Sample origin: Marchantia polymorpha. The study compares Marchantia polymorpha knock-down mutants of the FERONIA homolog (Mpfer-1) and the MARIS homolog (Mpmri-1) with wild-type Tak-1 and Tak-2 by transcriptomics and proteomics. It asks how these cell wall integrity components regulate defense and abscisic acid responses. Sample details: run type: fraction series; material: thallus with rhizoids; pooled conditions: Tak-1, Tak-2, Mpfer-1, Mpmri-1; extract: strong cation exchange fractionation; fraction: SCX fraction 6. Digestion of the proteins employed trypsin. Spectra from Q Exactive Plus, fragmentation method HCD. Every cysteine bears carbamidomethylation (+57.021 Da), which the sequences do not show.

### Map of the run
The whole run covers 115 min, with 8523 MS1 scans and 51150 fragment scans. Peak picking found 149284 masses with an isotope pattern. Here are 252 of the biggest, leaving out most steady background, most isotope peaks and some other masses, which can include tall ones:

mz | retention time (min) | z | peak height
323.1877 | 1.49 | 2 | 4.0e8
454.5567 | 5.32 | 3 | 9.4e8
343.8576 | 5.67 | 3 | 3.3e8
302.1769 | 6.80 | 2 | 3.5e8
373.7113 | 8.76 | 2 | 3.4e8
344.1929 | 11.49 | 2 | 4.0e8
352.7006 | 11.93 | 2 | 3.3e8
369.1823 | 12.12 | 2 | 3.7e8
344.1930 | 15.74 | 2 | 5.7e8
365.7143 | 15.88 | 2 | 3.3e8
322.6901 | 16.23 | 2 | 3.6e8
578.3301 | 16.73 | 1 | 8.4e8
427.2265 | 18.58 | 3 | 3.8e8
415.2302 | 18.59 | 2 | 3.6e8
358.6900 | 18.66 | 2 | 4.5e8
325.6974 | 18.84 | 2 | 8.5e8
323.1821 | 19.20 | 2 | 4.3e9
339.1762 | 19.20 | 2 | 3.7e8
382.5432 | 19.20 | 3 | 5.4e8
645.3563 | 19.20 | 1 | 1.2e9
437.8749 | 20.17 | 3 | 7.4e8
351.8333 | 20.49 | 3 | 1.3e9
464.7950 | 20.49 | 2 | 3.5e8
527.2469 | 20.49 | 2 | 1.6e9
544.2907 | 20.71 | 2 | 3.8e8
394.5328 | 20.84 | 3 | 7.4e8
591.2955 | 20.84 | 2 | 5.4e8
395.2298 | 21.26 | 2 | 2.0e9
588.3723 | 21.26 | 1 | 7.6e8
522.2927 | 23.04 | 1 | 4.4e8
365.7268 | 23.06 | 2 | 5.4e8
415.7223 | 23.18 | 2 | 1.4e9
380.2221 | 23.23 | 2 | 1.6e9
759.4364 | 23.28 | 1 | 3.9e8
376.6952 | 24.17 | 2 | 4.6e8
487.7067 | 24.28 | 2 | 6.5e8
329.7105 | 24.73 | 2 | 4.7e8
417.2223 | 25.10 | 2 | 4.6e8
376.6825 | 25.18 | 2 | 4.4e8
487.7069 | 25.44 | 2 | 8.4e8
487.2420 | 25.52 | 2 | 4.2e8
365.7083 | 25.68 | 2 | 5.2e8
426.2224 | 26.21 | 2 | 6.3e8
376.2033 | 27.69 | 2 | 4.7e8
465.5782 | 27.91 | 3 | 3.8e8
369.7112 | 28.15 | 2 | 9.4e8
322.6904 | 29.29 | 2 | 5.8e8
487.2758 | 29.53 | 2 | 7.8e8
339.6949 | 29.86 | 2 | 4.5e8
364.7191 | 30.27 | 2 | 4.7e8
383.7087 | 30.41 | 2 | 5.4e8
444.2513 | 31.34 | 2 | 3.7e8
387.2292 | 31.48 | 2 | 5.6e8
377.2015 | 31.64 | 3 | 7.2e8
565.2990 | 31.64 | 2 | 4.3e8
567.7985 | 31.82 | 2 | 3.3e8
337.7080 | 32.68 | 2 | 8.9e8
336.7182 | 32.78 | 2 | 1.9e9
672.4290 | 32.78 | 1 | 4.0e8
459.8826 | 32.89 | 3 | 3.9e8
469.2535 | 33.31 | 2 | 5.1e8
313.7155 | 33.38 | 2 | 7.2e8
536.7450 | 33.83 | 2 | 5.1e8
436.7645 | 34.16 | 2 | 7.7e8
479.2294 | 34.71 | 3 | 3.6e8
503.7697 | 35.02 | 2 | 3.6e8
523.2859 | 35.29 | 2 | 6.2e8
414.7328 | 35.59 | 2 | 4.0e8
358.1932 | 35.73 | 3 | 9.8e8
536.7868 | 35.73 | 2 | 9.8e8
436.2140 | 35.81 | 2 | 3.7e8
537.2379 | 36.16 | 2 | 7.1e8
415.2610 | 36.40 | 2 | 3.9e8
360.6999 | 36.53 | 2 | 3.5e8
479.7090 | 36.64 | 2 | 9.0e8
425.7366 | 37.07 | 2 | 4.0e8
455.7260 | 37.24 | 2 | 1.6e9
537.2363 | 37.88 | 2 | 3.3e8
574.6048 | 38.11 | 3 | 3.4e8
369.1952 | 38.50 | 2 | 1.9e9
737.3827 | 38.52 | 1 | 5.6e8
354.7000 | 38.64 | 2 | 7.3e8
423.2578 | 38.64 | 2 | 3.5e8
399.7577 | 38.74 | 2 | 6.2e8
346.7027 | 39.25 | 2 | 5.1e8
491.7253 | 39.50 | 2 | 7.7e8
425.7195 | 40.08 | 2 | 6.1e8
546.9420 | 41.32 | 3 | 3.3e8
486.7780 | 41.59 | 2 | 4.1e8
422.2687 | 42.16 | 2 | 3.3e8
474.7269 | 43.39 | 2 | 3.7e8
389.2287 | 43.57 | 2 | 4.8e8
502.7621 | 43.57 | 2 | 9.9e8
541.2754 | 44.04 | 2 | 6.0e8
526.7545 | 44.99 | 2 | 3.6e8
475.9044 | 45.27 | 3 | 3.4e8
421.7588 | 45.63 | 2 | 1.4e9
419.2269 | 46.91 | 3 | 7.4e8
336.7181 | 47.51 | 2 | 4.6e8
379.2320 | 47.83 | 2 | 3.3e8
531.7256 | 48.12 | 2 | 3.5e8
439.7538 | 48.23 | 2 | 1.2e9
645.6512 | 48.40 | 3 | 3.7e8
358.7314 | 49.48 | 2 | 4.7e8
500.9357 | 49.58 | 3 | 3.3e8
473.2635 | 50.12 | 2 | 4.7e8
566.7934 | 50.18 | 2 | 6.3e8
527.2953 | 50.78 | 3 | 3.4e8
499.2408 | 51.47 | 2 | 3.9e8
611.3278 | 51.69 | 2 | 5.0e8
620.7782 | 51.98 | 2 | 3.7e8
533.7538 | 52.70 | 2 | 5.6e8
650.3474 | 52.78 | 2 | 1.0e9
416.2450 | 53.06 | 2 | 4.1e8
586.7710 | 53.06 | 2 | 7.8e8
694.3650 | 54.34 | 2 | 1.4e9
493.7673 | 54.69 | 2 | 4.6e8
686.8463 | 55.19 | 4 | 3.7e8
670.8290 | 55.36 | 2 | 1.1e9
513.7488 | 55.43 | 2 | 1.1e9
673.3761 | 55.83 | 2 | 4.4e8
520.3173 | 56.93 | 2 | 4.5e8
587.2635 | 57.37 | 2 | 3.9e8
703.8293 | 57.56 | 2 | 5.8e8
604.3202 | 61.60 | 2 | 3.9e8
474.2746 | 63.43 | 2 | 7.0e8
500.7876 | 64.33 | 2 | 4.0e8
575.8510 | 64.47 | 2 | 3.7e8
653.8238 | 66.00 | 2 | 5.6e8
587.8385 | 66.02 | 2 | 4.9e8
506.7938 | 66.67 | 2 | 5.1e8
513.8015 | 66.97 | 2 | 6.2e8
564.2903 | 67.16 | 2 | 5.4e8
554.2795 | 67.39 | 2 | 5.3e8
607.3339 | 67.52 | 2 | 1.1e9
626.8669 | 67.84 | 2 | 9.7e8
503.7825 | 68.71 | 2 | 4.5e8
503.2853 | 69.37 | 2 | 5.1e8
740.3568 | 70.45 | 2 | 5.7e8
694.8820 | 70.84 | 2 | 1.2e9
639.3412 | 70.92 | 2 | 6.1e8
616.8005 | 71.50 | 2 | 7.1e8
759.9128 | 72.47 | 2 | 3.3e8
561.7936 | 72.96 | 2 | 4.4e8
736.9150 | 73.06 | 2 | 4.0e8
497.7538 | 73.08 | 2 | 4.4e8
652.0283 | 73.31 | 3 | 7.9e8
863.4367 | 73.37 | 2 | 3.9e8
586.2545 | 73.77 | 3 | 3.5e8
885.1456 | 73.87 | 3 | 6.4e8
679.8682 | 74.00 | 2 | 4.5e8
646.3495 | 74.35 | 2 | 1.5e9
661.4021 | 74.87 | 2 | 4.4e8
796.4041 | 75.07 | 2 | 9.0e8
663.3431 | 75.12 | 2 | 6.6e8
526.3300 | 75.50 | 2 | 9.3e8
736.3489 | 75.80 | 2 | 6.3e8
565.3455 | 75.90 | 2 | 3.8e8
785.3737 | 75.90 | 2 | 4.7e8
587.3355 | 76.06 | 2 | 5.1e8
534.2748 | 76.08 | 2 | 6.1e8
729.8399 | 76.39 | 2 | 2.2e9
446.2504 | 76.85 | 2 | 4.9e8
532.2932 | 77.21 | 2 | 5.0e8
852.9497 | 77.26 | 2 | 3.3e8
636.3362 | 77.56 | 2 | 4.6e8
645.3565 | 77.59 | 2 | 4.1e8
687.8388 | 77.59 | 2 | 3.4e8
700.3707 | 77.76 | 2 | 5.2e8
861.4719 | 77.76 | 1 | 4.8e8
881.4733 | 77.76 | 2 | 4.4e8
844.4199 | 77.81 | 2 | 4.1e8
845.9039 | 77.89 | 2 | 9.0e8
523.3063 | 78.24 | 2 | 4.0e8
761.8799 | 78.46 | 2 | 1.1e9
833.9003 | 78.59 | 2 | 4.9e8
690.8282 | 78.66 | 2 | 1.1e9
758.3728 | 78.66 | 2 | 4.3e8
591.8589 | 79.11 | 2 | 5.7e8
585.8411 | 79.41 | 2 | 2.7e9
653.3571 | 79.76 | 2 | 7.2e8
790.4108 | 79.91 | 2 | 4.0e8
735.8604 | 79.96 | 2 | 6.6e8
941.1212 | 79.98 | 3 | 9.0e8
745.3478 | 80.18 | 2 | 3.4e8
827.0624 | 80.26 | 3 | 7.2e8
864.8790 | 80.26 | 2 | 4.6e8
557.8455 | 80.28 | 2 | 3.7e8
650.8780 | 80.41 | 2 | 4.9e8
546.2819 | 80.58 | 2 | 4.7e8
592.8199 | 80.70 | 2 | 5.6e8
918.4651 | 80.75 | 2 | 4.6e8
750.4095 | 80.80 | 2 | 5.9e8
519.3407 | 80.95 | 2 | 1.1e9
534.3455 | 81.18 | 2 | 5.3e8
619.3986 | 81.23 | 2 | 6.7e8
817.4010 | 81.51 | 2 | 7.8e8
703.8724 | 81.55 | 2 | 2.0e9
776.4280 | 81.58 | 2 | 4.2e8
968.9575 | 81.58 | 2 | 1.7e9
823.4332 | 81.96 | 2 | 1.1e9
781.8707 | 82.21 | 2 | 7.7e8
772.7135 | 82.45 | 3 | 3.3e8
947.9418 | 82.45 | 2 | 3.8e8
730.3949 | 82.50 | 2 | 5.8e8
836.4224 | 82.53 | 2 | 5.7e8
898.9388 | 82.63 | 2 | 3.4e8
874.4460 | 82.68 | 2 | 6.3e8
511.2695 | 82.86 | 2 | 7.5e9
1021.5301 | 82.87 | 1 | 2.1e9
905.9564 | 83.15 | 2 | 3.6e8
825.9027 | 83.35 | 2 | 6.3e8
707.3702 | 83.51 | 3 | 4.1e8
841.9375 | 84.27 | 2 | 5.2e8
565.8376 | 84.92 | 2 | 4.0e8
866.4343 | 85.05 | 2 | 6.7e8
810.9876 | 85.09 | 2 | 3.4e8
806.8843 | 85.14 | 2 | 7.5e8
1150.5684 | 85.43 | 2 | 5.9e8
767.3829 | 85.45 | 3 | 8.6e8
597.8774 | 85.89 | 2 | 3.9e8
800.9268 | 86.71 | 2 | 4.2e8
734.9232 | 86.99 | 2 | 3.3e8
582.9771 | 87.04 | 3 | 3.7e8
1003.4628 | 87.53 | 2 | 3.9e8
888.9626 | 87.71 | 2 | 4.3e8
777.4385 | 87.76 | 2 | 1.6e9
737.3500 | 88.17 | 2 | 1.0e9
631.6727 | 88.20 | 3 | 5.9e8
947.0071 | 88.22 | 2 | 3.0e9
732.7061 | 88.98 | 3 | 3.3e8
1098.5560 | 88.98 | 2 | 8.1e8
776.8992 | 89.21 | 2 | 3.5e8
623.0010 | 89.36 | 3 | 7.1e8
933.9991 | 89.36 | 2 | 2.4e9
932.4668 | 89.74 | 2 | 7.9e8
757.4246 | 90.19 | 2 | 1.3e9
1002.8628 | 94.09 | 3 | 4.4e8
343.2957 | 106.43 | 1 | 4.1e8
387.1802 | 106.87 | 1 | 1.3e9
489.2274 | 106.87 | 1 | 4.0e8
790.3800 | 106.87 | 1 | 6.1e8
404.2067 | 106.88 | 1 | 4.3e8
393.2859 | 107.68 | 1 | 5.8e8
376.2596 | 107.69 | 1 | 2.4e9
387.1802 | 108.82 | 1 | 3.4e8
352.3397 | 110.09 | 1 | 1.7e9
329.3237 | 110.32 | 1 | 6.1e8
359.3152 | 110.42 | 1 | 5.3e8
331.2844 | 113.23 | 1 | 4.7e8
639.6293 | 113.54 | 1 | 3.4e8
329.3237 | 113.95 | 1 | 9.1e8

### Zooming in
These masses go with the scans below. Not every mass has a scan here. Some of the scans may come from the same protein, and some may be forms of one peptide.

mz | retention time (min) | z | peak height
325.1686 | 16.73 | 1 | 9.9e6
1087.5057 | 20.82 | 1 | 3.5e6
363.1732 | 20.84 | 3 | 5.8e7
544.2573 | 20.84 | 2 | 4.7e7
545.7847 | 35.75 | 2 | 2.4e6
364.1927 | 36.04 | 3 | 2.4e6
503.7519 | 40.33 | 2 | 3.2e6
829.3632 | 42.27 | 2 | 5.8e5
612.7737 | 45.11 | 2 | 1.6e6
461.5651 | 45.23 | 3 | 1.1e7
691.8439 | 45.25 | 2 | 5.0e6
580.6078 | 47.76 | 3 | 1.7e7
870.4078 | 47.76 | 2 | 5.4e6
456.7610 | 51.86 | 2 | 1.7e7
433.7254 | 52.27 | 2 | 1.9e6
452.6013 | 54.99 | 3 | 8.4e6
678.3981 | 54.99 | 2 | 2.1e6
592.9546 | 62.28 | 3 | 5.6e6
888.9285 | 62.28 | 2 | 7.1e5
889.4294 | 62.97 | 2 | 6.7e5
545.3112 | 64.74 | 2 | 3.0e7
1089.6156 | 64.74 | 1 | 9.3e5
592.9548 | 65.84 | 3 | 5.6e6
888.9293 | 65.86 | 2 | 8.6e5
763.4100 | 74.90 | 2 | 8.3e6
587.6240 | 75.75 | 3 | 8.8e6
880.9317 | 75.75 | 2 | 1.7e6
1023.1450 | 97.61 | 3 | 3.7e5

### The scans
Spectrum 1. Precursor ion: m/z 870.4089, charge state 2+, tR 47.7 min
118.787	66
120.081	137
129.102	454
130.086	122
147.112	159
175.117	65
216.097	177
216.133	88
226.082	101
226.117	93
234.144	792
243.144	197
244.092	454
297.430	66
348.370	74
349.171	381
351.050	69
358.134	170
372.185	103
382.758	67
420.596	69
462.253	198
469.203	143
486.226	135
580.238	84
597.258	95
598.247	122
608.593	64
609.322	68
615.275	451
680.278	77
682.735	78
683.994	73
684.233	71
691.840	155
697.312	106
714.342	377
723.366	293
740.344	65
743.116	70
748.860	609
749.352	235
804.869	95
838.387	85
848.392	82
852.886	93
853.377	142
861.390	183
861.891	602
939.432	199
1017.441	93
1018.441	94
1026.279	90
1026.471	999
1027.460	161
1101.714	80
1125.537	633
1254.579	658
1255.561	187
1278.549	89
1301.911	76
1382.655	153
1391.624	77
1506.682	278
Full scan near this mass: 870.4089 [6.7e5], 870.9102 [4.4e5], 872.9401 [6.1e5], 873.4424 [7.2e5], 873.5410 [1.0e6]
Proposed sequence: NENKEVSTDNFLDSK [0.99]
Protein: inorganic diphosphatase (AXG93_1275s1240, A0A176VMR3)
Peak labels:
* 147.11 = y1
* 234.14 = y2
* 349.17 = y3
* 462.25 = y4
* 609.32 = y5
* 723.37 = y6
* 838.39 = y7
* 939.43 = y8
* 1026.47 = y9
* 1125.54 = y10
* 1254.58 = y11
* 1382.66 = y12
* 691.84 = y12^2
* 748.86 = y13^2
* 244.09 = b2
* 358.13 = b3
* 486.23 = b4
* 615.28 = b5
* 714.34 = b6
* 1017.44 = b9
* 1278.55 = b11
* 1391.62 = b12
* 1506.68 = b13
* 129.10 = y1-H2O
* 130.09 = y1-NH3
* 216.13 = y2-H2O
* 740.34 = y13-NH3^2
* 804.87 = y14-NH3^2
* 226.08 = b2-H2O
* 469.20 = b4-NH3
* 597.26 = b5-H2O
* 598.25 = b5-NH3
* 697.31 = b6-NH3
* 216.10 = a2
* 861.39 = precursor-H2O^2
* 861.89 = precursor-NH3^2
* 243.14 = internal NK
* 372.19 = internal ENK
* 120.08 = Imm-F
* 1018.44 = b9+i

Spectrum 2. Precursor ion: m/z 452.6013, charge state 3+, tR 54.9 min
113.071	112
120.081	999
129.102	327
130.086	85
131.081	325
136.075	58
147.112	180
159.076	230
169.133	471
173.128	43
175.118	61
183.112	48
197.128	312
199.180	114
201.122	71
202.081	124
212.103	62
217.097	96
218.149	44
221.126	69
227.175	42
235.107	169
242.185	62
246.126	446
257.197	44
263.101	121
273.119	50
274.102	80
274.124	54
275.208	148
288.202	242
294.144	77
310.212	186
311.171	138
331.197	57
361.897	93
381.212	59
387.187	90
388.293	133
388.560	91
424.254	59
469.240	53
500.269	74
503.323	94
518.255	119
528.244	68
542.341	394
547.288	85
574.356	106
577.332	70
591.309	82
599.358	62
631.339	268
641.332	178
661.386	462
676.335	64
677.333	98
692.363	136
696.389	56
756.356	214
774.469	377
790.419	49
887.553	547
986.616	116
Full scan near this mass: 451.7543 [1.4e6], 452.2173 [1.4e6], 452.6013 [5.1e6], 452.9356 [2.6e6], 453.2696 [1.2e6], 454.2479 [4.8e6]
Proposed sequence: ASNPVLLSADIKK [0.99]
Protein: Uncharacterized protein (AXG93_209s1180, A0A176VHK3)
Peak labels:
* 147.11 = y1
* 275.21 = y2
* 388.29 = y3
* 503.32 = y4
* 574.36 = y5
* 661.39 = y6
* 331.20 = y6^2
* 774.47 = y7
* 887.55 = y8
* 986.62 = y9
* 542.34 = y10^2
* 361.90 = y10^3
* 599.36 = y11^2
* 159.08 = b2
* 273.12 = b3
* 469.24 = b5
* 129.10 = y1-H2O
* 130.09 = y1-NH3
* 257.20 = y2-H2O
* 131.08 = a2
* 274.10 = internal SAD
* 310.21 = internal PVL
* 311.17 = internal NPV
* 387.19 = internal LSAD
* 424.25 = internal NPVL

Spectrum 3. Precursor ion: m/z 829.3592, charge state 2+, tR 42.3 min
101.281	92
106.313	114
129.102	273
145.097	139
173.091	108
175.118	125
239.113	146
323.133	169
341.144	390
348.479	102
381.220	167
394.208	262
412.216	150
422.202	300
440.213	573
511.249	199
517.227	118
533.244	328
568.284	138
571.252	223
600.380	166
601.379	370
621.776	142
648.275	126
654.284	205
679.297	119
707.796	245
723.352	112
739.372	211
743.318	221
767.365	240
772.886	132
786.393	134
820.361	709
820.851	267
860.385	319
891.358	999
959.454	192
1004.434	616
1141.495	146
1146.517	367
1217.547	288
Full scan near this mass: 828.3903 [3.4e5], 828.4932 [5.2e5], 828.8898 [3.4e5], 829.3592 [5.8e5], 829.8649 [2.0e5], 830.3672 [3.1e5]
Proposed sequence: no reliable match

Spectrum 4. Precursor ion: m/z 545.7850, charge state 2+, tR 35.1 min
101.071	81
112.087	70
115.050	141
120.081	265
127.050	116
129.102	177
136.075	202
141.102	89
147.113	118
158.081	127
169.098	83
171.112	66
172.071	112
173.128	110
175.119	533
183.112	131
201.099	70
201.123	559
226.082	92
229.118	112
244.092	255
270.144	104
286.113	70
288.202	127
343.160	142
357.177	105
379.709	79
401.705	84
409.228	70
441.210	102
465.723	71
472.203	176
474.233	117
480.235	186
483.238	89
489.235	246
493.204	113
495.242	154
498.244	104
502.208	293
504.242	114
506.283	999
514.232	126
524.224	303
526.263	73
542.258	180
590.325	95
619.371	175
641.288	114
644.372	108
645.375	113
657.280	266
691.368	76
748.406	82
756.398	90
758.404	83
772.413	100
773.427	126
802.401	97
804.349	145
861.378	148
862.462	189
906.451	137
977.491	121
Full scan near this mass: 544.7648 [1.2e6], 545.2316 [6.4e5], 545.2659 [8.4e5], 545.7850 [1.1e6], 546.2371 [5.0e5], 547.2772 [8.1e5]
Proposed sequence: DINELPPHR [0.99]
Protein: inorganic diphosphatase (AXG93_1275s1240, A0A176VMR3)
Peak labels:
* 175.12 = y1
* 409.23 = y3
* 506.28 = y4
* 619.37 = y5
* 748.41 = y6
* 862.46 = y7
* 229.12 = b2
* 343.16 = b3
* 472.20 = b4
* 201.12 = a2
* 357.18 = internal INE
* 112.09 = Imm-R-NH3

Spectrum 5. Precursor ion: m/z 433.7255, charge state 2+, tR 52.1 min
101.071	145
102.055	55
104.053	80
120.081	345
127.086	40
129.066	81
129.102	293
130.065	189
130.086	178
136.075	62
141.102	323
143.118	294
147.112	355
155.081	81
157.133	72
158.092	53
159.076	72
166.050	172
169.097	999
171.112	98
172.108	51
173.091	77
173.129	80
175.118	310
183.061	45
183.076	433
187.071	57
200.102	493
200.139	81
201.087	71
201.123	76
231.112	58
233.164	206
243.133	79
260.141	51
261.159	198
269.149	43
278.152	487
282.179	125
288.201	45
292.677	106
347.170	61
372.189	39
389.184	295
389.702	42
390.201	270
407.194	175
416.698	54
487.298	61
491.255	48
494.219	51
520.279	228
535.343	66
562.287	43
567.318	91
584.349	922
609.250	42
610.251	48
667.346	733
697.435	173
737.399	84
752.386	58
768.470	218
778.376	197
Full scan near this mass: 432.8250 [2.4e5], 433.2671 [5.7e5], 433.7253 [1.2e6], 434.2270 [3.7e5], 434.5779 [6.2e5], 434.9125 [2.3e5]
Proposed sequence: AQFLEMK [0.99]
Protein: Smr domain-containing protein (Mp_7g11380, A0AAF6BYE4)
Peak labels:
* 147.11 = y1
* 278.15 = y2
* 407.19 = y3
* 520.28 = y4
* 667.35 = y5
* 200.10 = b2
* 347.17 = b3
* 129.10 = y1-H2O
* 130.09 = y1-NH3
* 260.14 = y2-H2O
* 389.18 = y3-H2O
* 778.38 = y6-NH3
* 183.08 = b2-NH3
* 172.11 = a2
* 372.19 = internal FLE-H2O
* 390.20 = internal FLE
* 101.07 = Imm-Q
* 102.06 = Imm-E
* 104.05 = Imm-M
* 120.08 = Imm-F

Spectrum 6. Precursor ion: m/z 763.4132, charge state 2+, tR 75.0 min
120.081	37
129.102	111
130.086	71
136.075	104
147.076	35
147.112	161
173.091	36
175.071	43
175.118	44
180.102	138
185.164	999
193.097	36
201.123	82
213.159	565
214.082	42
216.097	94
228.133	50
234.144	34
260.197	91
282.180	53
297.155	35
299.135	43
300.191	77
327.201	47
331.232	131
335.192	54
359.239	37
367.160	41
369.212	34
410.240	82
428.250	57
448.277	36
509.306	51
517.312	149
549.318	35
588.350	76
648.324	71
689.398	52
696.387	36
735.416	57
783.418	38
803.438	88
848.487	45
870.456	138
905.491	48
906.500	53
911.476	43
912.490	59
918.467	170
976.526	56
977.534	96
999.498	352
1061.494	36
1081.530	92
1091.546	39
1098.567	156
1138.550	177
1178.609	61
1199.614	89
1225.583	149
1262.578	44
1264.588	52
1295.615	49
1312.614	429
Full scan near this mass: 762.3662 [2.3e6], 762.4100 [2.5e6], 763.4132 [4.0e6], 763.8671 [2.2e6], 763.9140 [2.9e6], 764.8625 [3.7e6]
Proposed sequence: VLNTVESSFTLTSK [0.90]
Protein: Plastid lipid-associated protein/fibrillin conserved domain-containing protein (AXG93_4368s1520, A0A176VZP0)
Peak labels:
* 147.11 = y1
* 234.14 = y2
* 335.19 = y3
* 448.28 = y4
* 549.32 = y5
* 696.39 = y6
* 783.42 = y7
* 870.46 = y8
* 999.50 = y9
* 1098.57 = y10
* 1199.61 = y11
* 213.16 = b2
* 327.20 = b3
* 428.25 = b4
* 129.10 = y1-H2O
* 130.09 = y1-NH3
* 1081.53 = y10-NH3
* 648.32 = y12-H2O^2
* 410.24 = b4-H2O
* 509.31 = b5-H2O
* 185.16 = a2
* 147.08 = internal SS-CO
* 175.07 = internal SS
* 201.12 = internal TV
* 216.10 = internal NT
* 228.13 = internal LN
* 120.08 = Imm-F
Probably mixed in: VLSSGYDNTAWALK (2+, m/z 762.89): y2 260.20, b3 300.19, y3 331.23, y4 517.31, y5 588.35, y6 689.40, y7 803.44, y8 918.47, y10 1138.55, y11 1225.58, y12 1312.61

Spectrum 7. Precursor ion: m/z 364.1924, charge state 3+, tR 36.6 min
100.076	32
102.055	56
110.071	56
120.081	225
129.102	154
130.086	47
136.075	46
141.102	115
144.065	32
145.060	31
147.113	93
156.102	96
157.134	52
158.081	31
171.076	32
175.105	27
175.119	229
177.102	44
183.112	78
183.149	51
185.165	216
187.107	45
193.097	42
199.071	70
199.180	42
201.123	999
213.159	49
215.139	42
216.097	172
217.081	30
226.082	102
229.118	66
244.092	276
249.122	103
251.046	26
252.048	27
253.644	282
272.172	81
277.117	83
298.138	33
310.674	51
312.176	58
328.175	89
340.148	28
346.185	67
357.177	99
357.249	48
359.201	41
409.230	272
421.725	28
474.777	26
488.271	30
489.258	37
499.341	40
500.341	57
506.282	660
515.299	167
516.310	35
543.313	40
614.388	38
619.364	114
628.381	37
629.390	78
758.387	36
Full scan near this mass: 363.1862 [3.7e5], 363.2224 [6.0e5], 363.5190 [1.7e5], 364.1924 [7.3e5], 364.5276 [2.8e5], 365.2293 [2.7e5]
The same neutral mass as scan 4, in a different charge state. Shared peaks include that scan's b2, y1, y3, y4 and y5.
Proposed sequence: DINELPPHR [0.99]
Protein: inorganic diphosphatase (AXG93_1275s1240, A0A176VMR3)
Peak labels:
* 175.12 = y1
* 312.18 = y2
* 409.23 = y3
* 506.28 = y4
* 253.64 = y4^2
* 619.36 = y5
* 488.27 = y8^2
* 229.12 = b2
* 489.26 = y4-NH3
* 201.12 = a2
* 216.10 = internal NE-CO
* 226.08 = internal NE-H2O
* 244.09 = internal NE
* 357.18 = internal INE
* 102.06 = Imm-E
* 110.07 = Imm-H

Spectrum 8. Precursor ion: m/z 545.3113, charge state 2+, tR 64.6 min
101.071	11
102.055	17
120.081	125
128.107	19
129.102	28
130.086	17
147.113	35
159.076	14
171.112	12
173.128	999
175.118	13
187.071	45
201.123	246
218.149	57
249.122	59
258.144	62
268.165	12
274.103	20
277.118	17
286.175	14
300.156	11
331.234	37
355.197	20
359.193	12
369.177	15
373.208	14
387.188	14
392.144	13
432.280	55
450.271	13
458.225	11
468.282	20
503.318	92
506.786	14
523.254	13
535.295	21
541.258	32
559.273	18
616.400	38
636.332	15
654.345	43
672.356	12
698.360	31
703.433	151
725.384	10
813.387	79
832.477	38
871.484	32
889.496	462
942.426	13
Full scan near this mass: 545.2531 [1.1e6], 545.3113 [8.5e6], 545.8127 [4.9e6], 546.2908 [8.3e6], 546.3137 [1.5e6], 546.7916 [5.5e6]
Proposed sequence: SLGESIATIAK [0.90]; else TVGPLRSFGR [0.05]
Peak labels for the leading candidate:
* 147.11 = y1
* 218.15 = y2
* 331.23 = y3
* 432.28 = y4
* 503.32 = y5
* 616.40 = y6
* 703.43 = y7
* 832.48 = y8
* 889.50 = y9
* 201.12 = b2
* 258.14 = b3
* 387.19 = b4
* 129.10 = y1-H2O
* 130.09 = y1-NH3
* 871.48 = y9-H2O
* 369.18 = b4-H2O
* 173.13 = a2
* 359.19 = a4
* 159.08 = internal GE-CO
* 171.11 = internal LG
* 187.07 = internal GE
* 268.17 = internal IAT-H2O
* 274.10 = internal GES
* 286.18 = internal IAT
* 300.16 = internal LGE
* 373.21 = internal SIAT
* 102.06 = Imm-E

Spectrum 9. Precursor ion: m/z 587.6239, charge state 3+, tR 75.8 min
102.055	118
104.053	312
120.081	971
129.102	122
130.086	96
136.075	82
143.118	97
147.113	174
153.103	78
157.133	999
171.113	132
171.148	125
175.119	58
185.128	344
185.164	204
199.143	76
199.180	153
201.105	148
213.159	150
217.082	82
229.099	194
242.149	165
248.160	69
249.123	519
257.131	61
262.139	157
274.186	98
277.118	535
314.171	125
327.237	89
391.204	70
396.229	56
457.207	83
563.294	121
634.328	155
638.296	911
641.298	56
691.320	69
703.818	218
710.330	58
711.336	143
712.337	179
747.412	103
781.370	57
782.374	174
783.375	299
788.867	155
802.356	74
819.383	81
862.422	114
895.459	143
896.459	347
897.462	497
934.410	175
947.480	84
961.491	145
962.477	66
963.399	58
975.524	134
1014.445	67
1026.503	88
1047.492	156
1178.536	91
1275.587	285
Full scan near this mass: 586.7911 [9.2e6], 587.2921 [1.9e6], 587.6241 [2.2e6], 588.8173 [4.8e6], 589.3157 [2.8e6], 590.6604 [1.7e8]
Proposed sequence: AIGLMPMIDQGEKDDK [0.99]
Protein: inorganic diphosphatase (AXG93_1275s1240, A0A176VMR3)
Peak labels:
* 147.11 = y1
* 262.14 = y2
* 691.32 = y6
* 819.38 = y7
* 934.41 = y8
* 1047.49 = y9
* 1178.54 = y10
* 1275.59 = y11
* 638.30 = y11^2
* 703.82 = y12^2
* 788.87 = y14^2
* 185.13 = b2
* 242.15 = b3
* 129.10 = y1-H2O
* 130.09 = y1-NH3
* 802.36 = y7-NH3
* 157.13 = a2
* 457.21 = internal PMID
* 102.06 = Imm-E
* 104.05 = Imm-M
Probably mixed in: VVDLLAPYQR (2+, m/z 587.34): y1 175.12, b2 199.14, b3 314.17, y4 563.29, y5 634.33, y6 747.41, y8 975.52

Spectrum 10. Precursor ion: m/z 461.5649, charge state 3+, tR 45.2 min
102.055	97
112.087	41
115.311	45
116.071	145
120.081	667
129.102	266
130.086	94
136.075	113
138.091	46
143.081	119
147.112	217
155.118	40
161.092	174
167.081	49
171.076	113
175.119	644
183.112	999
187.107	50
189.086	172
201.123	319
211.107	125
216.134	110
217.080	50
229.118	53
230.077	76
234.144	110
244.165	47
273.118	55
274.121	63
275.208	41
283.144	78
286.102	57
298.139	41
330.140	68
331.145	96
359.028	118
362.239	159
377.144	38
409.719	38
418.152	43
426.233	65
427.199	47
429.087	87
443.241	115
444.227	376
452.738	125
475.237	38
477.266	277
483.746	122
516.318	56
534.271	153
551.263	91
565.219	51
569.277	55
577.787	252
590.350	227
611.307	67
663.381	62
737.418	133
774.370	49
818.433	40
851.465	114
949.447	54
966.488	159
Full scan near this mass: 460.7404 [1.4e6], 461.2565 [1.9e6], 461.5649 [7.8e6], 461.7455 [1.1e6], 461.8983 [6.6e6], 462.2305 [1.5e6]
Proposed sequence: EVSTDNFLDSKK [0.99]
Protein: inorganic diphosphatase (AXG93_1275s1240, A0A176VMR3)
Peak labels:
* 147.11 = y1
* 275.21 = y2
* 362.24 = y3
* 477.27 = y4
* 590.35 = y5
* 737.42 = y6
* 851.47 = y7
* 426.23 = y7^2
* 966.49 = y8
* 483.75 = y8^2
* 534.27 = y9^2
* 577.79 = y10^2
* 229.12 = b2
* 129.10 = y1-H2O
* 130.09 = y1-NH3
* 475.24 = y8-NH3^2
* 569.28 = y10-NH3^2
* 211.11 = b2-H2O
* 298.14 = b3-H2O
* 102.06 = a1
* 201.12 = a2
* 377.14 = internal DNF
* 120.08 = Imm-F

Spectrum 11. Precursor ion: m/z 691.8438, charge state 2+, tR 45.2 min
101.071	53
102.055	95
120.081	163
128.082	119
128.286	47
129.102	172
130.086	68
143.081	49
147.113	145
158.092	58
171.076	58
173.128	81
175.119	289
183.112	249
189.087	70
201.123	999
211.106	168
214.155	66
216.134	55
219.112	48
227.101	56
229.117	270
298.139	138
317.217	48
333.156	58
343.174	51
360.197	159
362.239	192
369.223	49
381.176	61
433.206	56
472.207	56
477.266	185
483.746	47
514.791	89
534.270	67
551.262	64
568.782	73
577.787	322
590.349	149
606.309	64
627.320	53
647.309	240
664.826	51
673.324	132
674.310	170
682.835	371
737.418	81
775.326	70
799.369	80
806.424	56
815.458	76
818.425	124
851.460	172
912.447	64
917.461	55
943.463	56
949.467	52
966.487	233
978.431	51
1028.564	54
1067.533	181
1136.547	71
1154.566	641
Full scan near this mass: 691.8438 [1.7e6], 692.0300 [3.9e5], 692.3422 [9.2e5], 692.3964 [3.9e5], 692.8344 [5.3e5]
Same neutral mass as scan 10, at another charge and at about the same time. Shared peaks include scan 10's y4, y5, y6, y7, y8, y8^2, y9^2 and y10^2.
Proposed sequence: EVSTDNFLDSKK [0.99]
Protein: inorganic diphosphatase (AXG93_1275s1240, A0A176VMR3)
Peak labels:
* 147.11 = y1
* 362.24 = y3
* 477.27 = y4
* 590.35 = y5
* 737.42 = y6
* 851.46 = y7
* 966.49 = y8
* 483.75 = y8^2
* 1067.53 = y9
* 534.27 = y9^2
* 1154.57 = y10
* 577.79 = y10^2
* 627.32 = y11^2
* 229.12 = b2
* 129.10 = y1-H2O
* 130.09 = y1-NH3
* 949.47 = y8-NH3
* 1136.55 = y10-H2O
* 568.78 = y10-H2O^2
* 211.11 = b2-H2O
* 298.14 = b3-H2O
* 775.33 = b7-H2O
* 102.06 = a1
* 201.12 = a2
* 682.84 = precursor-H2O^2
* 171.08 = internal ST-H2O
* 189.09 = internal ST
* 216.13 = internal SK
* 120.08 = Imm-F

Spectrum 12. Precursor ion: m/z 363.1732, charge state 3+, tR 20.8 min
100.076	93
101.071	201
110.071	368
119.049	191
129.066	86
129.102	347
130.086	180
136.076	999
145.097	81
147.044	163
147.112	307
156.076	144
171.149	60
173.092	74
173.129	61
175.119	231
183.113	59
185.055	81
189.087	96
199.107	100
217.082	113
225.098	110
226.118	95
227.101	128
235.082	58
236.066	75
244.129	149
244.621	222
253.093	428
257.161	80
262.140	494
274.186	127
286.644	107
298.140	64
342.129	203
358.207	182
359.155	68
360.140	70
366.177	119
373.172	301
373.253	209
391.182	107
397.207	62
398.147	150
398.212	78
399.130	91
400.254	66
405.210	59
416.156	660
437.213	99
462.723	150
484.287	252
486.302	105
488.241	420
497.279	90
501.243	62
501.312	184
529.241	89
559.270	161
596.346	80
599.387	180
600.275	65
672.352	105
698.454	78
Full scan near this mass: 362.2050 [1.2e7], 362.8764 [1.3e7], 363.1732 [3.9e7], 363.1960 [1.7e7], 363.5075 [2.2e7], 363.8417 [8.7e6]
Proposed sequence: YDHIAPEDK [0.99]
Protein: Uncharacterized protein (AXG93_209s1180, A0A176VHK3)
Peak labels:
* 147.11 = y1
* 262.14 = y2
* 391.18 = y3
* 244.62 = y4^2
* 559.27 = y5
* 672.35 = y6
* 405.21 = y7^2
* 462.72 = y8^2
* 416.16 = b3
* 529.24 = b4
* 600.28 = b5
* 129.10 = y1-H2O
* 130.09 = y1-NH3
* 244.13 = y2-H2O
* 373.17 = y3-H2O
* 398.15 = b3-H2O
* 501.24 = a4
* 199.11 = internal PE-CO
* 225.10 = internal DH-CO
* 227.10 = internal PE
* 253.09 = internal DH
* 298.14 = internal APE
* 342.13 = internal PED
* 366.18 = internal DHI
* 437.21 = internal DHIA
* 110.07 = Imm-H
* 136.08 = Imm-Y
Probably mixed in: ATDTVIKGPGK (3+, m/z 362.88): b2 173.09, y4 358.21, y5 486.30, y6 599.39, y7 698.45

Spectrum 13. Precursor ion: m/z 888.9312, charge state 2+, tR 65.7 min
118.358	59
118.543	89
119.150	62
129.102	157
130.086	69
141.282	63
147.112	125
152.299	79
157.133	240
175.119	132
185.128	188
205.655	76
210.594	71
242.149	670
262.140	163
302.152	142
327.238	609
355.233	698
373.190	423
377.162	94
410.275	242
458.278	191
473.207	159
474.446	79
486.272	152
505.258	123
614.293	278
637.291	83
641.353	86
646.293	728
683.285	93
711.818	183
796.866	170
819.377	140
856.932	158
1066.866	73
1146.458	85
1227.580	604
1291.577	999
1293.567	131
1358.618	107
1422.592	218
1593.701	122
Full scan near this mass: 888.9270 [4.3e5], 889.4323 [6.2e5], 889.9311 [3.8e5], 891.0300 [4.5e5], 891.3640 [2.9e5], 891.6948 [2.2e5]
Relative to scan 9, this peptide measures about 16.00 Da heavier. Shared peaks include scan 9's b2, b3, y1, y2 and y7. Shifted by that mass, divided by the ion's charge: scan 9's y11 to 1291.58, y11^2 to 646.29, y12^2 to 711.82, y14^2 to 796.87.
Proposed sequence: AIGLMPM[Oxidation]IDQGEKDDK [0.99]
Protein: inorganic diphosphatase (AXG93_1275s1240, A0A176VMR3)
Peak labels:
* 147.11 = y1
* 262.14 = y2
* 377.16 = y3
* 505.26 = y4
* 819.38 = y7
* 1291.58 = y11
* 646.29 = y11^2
* 711.82 = y12^2
* 796.87 = y14^2
* 185.13 = b2
* 242.15 = b3
* 355.23 = b4
* 486.27 = b5
* 129.10 = y1-H2O
* 130.09 = y1-NH3
* 1227.58 = y11-CH4SO
* 614.29 = y11-CH4SO^2
* 637.29 = y11-H2O^2
* 1358.62 = y12-CH4SO
* 157.13 = a2
* 327.24 = a4
* 458.28 = a5
* 856.93 = precursor-CH4SO^2
* 302.15 = internal GLM
* 473.21 = internal PM[Oxidation]ID

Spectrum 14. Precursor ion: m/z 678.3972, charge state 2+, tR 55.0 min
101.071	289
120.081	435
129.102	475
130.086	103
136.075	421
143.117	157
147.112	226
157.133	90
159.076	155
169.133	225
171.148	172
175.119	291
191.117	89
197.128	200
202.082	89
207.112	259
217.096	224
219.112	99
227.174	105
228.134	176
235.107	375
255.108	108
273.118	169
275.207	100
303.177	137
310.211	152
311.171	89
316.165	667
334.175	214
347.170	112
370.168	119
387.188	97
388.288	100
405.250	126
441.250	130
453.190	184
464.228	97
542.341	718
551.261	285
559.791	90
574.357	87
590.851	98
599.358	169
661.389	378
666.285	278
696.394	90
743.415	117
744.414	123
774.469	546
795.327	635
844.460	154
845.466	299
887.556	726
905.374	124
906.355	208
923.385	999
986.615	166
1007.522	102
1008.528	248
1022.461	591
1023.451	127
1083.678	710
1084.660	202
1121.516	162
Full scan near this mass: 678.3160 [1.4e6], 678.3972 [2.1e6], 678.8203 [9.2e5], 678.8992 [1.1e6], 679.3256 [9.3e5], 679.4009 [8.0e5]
Same neutral mass as scan 2, at another charge and at about the same time. Shared peaks include scan 2's y3, y5, y6, y7, y8, y9, y10^2 and y11^2.
Proposed sequence: ASNPVLLSADIKK [0.99]
Protein: Uncharacterized protein (AXG93_209s1180, A0A176VHK3)
Peak labels:
* 147.11 = y1
* 275.21 = y2
* 388.29 = y3
* 574.36 = y5
* 661.39 = y6
* 774.47 = y7
* 887.56 = y8
* 986.62 = y9
* 1083.68 = y10
* 542.34 = y10^2
* 599.36 = y11^2
* 159.08 = b2
* 273.12 = b3
* 370.17 = b4
* 129.10 = y1-H2O
* 130.09 = y1-NH3
* 590.85 = y11-NH3^2
* 255.11 = b3-H2O
* 310.21 = internal PVL
* 311.17 = internal NPV
* 387.19 = internal LSAD

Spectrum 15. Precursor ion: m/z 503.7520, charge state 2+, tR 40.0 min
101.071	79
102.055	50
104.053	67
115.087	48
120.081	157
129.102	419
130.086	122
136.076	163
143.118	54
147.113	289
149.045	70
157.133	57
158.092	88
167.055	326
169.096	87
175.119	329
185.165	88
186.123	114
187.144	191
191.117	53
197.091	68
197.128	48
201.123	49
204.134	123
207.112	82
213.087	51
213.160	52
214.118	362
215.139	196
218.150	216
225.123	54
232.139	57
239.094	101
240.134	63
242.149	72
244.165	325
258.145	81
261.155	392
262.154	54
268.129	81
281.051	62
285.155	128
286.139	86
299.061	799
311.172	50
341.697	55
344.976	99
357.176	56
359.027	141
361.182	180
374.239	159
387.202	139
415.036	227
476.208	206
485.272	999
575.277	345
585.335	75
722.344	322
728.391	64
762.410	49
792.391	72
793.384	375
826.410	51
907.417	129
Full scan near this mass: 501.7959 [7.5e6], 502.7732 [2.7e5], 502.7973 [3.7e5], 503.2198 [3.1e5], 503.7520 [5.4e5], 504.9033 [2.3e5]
Proposed sequence: VNAFVDADR [0.99]
Protein: Peroxidase (AXG93_115s1210, A0A176W7I4)
Peak labels:
* 175.12 = y1
* 361.18 = y3
* 476.21 = y4
* 575.28 = y5
* 722.34 = y6
* 793.38 = y7
* 907.42 = y8
* 214.12 = b2
* 285.16 = b3
* 158.09 = y1-NH3
* 197.09 = b2-NH3
* 268.13 = b3-NH3
* 186.12 = a2
* 286.14 = internal VDA
* 120.08 = Imm-F

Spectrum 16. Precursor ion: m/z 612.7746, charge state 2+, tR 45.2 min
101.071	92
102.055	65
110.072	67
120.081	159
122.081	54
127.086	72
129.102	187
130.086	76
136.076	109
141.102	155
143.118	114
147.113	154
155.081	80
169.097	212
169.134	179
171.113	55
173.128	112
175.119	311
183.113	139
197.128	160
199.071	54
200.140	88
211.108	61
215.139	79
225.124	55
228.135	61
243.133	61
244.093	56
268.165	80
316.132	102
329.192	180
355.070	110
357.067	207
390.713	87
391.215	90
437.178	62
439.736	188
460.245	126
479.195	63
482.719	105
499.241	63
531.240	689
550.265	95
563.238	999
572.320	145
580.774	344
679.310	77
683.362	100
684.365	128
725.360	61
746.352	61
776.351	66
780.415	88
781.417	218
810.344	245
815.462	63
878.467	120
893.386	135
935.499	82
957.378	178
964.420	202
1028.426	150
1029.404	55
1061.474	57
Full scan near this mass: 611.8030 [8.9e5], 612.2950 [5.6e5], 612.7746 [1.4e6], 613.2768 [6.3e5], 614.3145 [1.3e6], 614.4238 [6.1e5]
Proposed sequence: VPAM[Oxidation]MELM[Oxidation]DR [0.95]
Protein: Uncharacterized protein (AXG93_209s1180, A0A176VHK3)
Peak labels:
* 175.12 = y1
* 437.18 = y3
* 550.27 = y4
* 679.31 = y5
* 810.34 = y6
* 957.38 = y7
* 479.20 = y7^2
* 1028.43 = y8
* 563.24 = y9^2
* 197.13 = b2
* 268.17 = b3
* 746.35 = y6-CH4SO
* 893.39 = y7-CH4SO
* 964.42 = y8-CH4SO
* 1061.47 = y9-CH4SO
* 531.24 = y9-CH4SO^2
* 169.13 = a2
* 580.77 = precursor-CH4SO^2
* 316.13 = internal PAM[Oxidation]
* 102.06 = Imm-E

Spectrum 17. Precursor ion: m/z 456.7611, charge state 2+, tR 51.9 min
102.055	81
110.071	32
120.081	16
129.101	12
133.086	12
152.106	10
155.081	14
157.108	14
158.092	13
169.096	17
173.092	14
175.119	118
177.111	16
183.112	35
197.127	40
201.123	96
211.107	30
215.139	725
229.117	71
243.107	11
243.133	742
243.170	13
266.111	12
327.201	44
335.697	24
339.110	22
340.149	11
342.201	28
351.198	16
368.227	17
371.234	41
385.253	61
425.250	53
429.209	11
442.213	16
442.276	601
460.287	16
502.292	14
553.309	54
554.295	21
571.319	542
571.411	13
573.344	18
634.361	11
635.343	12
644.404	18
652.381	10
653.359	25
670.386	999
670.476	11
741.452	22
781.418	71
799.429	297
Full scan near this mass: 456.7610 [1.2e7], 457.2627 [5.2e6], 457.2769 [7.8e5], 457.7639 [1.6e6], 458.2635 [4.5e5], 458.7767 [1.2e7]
Proposed sequence: LEVEGPLR [0.99]
Protein: Plastid lipid-associated protein/fibrillin conserved domain-containing protein (AXG93_4368s1520, A0A176VZP0)
Peak labels:
* 175.12 = y1
* 385.25 = y3
* 442.28 = y4
* 571.32 = y5
* 670.39 = y6
* 335.70 = y6^2
* 799.43 = y7
* 243.13 = b2
* 342.20 = b3
* 157.11 = y1-H2O
* 158.09 = y1-NH3
* 368.23 = y3-NH3
* 425.25 = y4-NH3
* 553.31 = y5-H2O
* 554.30 = y5-NH3
* 652.38 = y6-H2O
* 653.36 = y6-NH3
* 781.42 = y7-H2O
* 215.14 = a2
* 155.08 = internal GP
* 201.12 = internal EV-CO
* 211.11 = internal EV-H2O
* 229.12 = internal EV
* 102.06 = Imm-E

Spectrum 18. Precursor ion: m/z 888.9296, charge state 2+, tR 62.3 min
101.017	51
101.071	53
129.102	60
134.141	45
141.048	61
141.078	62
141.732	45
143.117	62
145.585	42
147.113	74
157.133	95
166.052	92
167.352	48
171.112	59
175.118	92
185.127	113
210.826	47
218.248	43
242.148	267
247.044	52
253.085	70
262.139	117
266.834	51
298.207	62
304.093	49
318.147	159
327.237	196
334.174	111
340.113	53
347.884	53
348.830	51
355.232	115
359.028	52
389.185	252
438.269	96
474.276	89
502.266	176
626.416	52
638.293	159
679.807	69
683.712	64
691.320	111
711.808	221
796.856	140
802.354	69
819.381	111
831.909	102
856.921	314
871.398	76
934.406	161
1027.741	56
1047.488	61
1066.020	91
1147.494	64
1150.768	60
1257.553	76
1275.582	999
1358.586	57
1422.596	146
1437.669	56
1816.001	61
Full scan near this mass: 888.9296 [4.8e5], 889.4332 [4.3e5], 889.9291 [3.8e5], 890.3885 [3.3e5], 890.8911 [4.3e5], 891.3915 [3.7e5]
Same precursor as scan 13, but 3 min earlier. A modification may sit on another residue here, which would move the fragments between the two sites. Shared peaks include that scan's b2, b3, b4, y1, y2, y7, y12^2 and y14^2.
Proposed sequence: AIGLM[Oxidation]PMIDQGEKDDK [0.99]
Protein: inorganic diphosphatase (AXG93_1275s1240, A0A176VMR3)
Peak labels:
* 147.11 = y1
* 262.14 = y2
* 691.32 = y6
* 819.38 = y7
* 934.41 = y8
* 1047.49 = y9
* 1275.58 = y11
* 638.29 = y11^2
* 1422.60 = y12
* 711.81 = y12^2
* 796.86 = y14^2
* 185.13 = b2
* 242.15 = b3
* 355.23 = b4
* 502.27 = b5
* 129.10 = y1-H2O
* 802.35 = y7-NH3
* 1257.55 = y11-H2O
* 679.81 = y12-CH4SO^2
* 438.27 = b5-CH4SO
* 157.13 = a2
* 327.24 = a4
* 856.92 = precursor-CH4SO^2
* 143.12 = internal IG-CO
* 171.11 = internal IG
* 318.15 = internal GLM[Oxidation]
* 101.07 = Imm-Q

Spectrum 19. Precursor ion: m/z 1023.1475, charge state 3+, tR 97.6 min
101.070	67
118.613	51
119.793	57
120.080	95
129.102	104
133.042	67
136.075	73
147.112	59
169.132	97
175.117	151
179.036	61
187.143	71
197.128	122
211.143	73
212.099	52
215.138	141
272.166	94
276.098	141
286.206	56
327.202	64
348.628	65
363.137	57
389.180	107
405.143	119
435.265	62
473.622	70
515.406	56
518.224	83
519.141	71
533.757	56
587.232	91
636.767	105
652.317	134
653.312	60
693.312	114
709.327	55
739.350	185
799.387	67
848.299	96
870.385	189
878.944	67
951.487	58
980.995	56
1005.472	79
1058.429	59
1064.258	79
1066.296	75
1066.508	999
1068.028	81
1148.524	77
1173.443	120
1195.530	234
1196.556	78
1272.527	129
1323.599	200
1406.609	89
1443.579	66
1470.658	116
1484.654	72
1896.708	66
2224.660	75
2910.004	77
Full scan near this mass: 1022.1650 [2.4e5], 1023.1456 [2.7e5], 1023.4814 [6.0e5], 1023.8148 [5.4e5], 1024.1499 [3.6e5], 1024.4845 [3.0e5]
Proposed sequence: TLCEDNDPLDVLVIM[Oxidation]QEPVMSGCFLR [0.90]
Protein: inorganic diphosphatase (AXG93_1275s1240, A0A176VMR3)
Peak labels:
* 175.12 = y1
* 435.27 = y3
* 652.32 = y5
* 739.35 = y6
* 870.39 = y7
* 1066.51 = y9
* 533.76 = y9^2
* 1195.53 = y10
* 1323.60 = y11
* 1470.66 = y12
* 1005.47 = y17^2
* 215.14 = b2
* 848.30 = b7
* 1058.43 = b9
* 1173.44 = b10
* 1272.53 = b11
* 1484.65 = b13
* 653.31 = y11-H2O^2
* 197.13 = b2-H2O
* 187.14 = a2
* 211.14 = internal PL
* 276.10 = internal M[Oxidation]Q
* 389.18 = internal IM[Oxidation]Q
* 405.14 = internal M[Oxidation]QE
* 518.22 = internal IM[Oxidation]QE
* 519.14 = internal CEDN
* 101.07 = Imm-Q
* 120.08 = Imm-F
* 133.04 = Imm-C(cam)

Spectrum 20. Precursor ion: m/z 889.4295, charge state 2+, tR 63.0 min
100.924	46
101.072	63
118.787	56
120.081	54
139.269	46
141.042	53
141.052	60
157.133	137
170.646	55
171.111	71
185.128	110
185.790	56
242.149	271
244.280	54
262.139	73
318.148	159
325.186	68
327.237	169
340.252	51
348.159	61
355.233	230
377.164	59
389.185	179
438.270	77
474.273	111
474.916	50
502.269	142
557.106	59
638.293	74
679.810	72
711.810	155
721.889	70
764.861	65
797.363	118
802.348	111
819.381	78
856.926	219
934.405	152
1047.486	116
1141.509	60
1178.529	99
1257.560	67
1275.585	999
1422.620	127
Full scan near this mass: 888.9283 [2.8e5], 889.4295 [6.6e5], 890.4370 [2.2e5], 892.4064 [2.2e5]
Proposed sequence: AIGLM[Oxidation]PMIDQGEKDDK isolated at M+1 [0.99]
Protein: inorganic diphosphatase (AXG93_1275s1240, A0A176VMR3)
Peak labels:
* 262.14 = y2
* 377.16 = y3
* 819.38 = y7
* 934.41 = y8
* 1047.49 = y9
* 1178.53 = y10
* 1275.59 = y11
* 638.29 = y11^2
* 1422.62 = y12
* 711.81 = y12^2
* 185.13 = b2
* 242.15 = b3
* 355.23 = b4
* 502.27 = b5
* 802.35 = y7-NH3
* 1257.56 = y11-H2O
* 679.81 = y12-CH4SO^2
* 438.27 = b5-CH4SO
* 157.13 = a2
* 327.24 = a4
* 474.27 = a5
* 856.93 = precursor-CH4SO^2
* 171.11 = internal IG
* 318.15 = internal GLM[Oxidation]
* 101.07 = Imm-Q

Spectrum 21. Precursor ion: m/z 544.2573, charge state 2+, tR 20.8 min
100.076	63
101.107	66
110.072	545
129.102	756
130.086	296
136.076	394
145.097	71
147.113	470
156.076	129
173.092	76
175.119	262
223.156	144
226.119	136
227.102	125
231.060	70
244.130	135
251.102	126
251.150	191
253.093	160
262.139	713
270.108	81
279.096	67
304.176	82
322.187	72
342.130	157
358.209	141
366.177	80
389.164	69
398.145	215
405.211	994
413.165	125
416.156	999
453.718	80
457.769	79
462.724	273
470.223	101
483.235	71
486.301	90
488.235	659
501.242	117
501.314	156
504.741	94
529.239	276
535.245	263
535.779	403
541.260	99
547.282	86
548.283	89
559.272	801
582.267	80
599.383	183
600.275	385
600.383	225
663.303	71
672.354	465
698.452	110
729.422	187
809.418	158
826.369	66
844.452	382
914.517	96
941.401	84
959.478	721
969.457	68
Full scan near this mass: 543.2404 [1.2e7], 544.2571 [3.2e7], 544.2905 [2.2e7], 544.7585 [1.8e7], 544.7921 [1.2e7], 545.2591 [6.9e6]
The same neutral mass as scan 12, in a different charge state and at about the same time. Recurring here: that scan's b4, b5, y1, y2, y5, y6, y7^2 and y8^2.
Proposed sequence: YDHIAPEDK [0.99]
Protein: Uncharacterized protein (AXG93_209s1180, A0A176VHK3)
Peak labels:
* 147.11 = y1
* 262.14 = y2
* 488.24 = y4
* 559.27 = y5
* 672.35 = y6
* 809.42 = y7
* 405.21 = y7^2
* 462.72 = y8^2
* 279.10 = b2
* 416.16 = b3
* 529.24 = b4
* 600.28 = b5
* 826.37 = b7
* 941.40 = b8
* 129.10 = y1-H2O
* 130.09 = y1-NH3
* 244.13 = y2-H2O
* 470.22 = y4-H2O
* 541.26 = y5-H2O
* 453.72 = y8-H2O^2
* 398.15 = b3-H2O
* 582.27 = b5-H2O
* 251.10 = a2
* 501.24 = a4
* 535.25 = precursor-H2O^2
* 223.16 = internal HI-CO
* 227.10 = internal PE
* 251.15 = internal HI
* 253.09 = internal DH
* 322.19 = internal HIA
* 342.13 = internal PED
* 366.18 = internal DHI
* 413.17 = internal APED
* 101.11 = Imm-K
* 110.07 = Imm-H
* 136.08 = Imm-Y
Probably mixed in: KDDEVQVVR (2+, m/z 544.29): y1 175.12, y4 501.31, y5 600.38, y6 729.42, y7 844.45, y8 959.48

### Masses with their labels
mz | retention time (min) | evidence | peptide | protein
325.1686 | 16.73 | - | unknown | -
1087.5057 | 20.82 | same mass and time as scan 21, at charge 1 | YDHIAPEDK | Uncharacterized protein (A0A176VHK3)
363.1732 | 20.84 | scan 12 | YDHIAPEDK | Uncharacterized protein (A0A176VHK3)
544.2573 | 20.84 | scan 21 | YDHIAPEDK | Uncharacterized protein (A0A176VHK3)
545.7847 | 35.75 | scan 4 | DINELPPHR | inorganic diphosphatase (A0A176VMR3)
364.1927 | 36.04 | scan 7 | DINELPPHR | inorganic diphosphatase (A0A176VMR3)
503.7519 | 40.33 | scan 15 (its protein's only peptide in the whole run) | VNAFVDADR | Peroxidase (A0A176W7I4) (rests on one peptide)
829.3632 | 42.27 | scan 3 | unknown | -
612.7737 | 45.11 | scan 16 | VPAM[Oxidation]MELM[Oxidation]DR | Uncharacterized protein (A0A176VHK3)
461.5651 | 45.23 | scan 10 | EVSTDNFLDSKK | inorganic diphosphatase (A0A176VMR3)
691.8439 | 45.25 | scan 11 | EVSTDNFLDSKK | inorganic diphosphatase (A0A176VMR3)
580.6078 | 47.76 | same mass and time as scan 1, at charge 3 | NENKEVSTDNFLDSK | inorganic diphosphatase (A0A176VMR3)
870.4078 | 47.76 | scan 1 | NENKEVSTDNFLDSK | inorganic diphosphatase (A0A176VMR3)
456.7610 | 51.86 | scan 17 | LEVEGPLR | Plastid lipid-associated protein/fibrillin conserved domain-containing protein (A0A176VZP0)
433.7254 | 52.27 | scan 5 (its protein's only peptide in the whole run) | AQFLEMK | Smr domain-containing protein (A0AAF6BYE4) (rests on one peptide)
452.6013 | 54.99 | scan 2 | ASNPVLLSADIKK | Uncharacterized protein (A0A176VHK3)
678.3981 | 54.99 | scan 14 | ASNPVLLSADIKK | Uncharacterized protein (A0A176VHK3)
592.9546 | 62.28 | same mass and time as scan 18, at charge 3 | AIGLM[Oxidation]PMIDQGEKDDK | inorganic diphosphatase (A0A176VMR3)
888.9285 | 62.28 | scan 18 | AIGLM[Oxidation]PMIDQGEKDDK | inorganic diphosphatase (A0A176VMR3)
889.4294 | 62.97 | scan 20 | AIGLM[Oxidation]PMIDQGEKDDK isolated at M+1 | inorganic diphosphatase (A0A176VMR3)
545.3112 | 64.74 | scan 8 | SLGESIATIAK | -
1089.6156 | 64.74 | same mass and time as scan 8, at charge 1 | SLGESIATIAK | -
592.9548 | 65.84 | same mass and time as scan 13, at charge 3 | AIGLMPM[Oxidation]IDQGEKDDK | inorganic diphosphatase (A0A176VMR3)
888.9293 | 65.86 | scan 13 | AIGLMPM[Oxidation]IDQGEKDDK | inorganic diphosphatase (A0A176VMR3)
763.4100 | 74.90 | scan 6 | VLNTVESSFTLTSK | Plastid lipid-associated protein/fibrillin conserved domain-containing protein (A0A176VZP0)
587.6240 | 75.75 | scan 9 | AIGLMPMIDQGEKDDK | inorganic diphosphatase (A0A176VMR3)
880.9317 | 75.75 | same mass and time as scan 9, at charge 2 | AIGLMPMIDQGEKDDK | inorganic diphosphatase (A0A176VMR3)
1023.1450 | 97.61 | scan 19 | TLCEDNDPLDVLVIM[Oxidation]QEPVMSGCFLR | inorganic diphosphatase (A0A176VMR3)

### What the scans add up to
- Scans 1, 4, 7, 9, 10, 11, 13, 18, 19 and 20: 5 peptides of inorganic diphosphatase (AXG93_1275s1240, A0A176VMR3). These scans cover residues 121-146, 149-164, 180-188 and 202-217 of its 253 residues.
- Scans 2, 12, 14, 16 and 21: 3 peptides of Uncharacterized protein (AXG93_209s1180, A0A176VHK3). These scans cover residues 698-707, 722-730 and 757-769 of its 842 residues.
- Scans 6 and 17: 2 peptides of Plastid lipid-associated protein/fibrillin conserved domain-containing protein (AXG93_4368s1520, A0A176VZP0). These scans cover residues 193-214 of its 315 residues.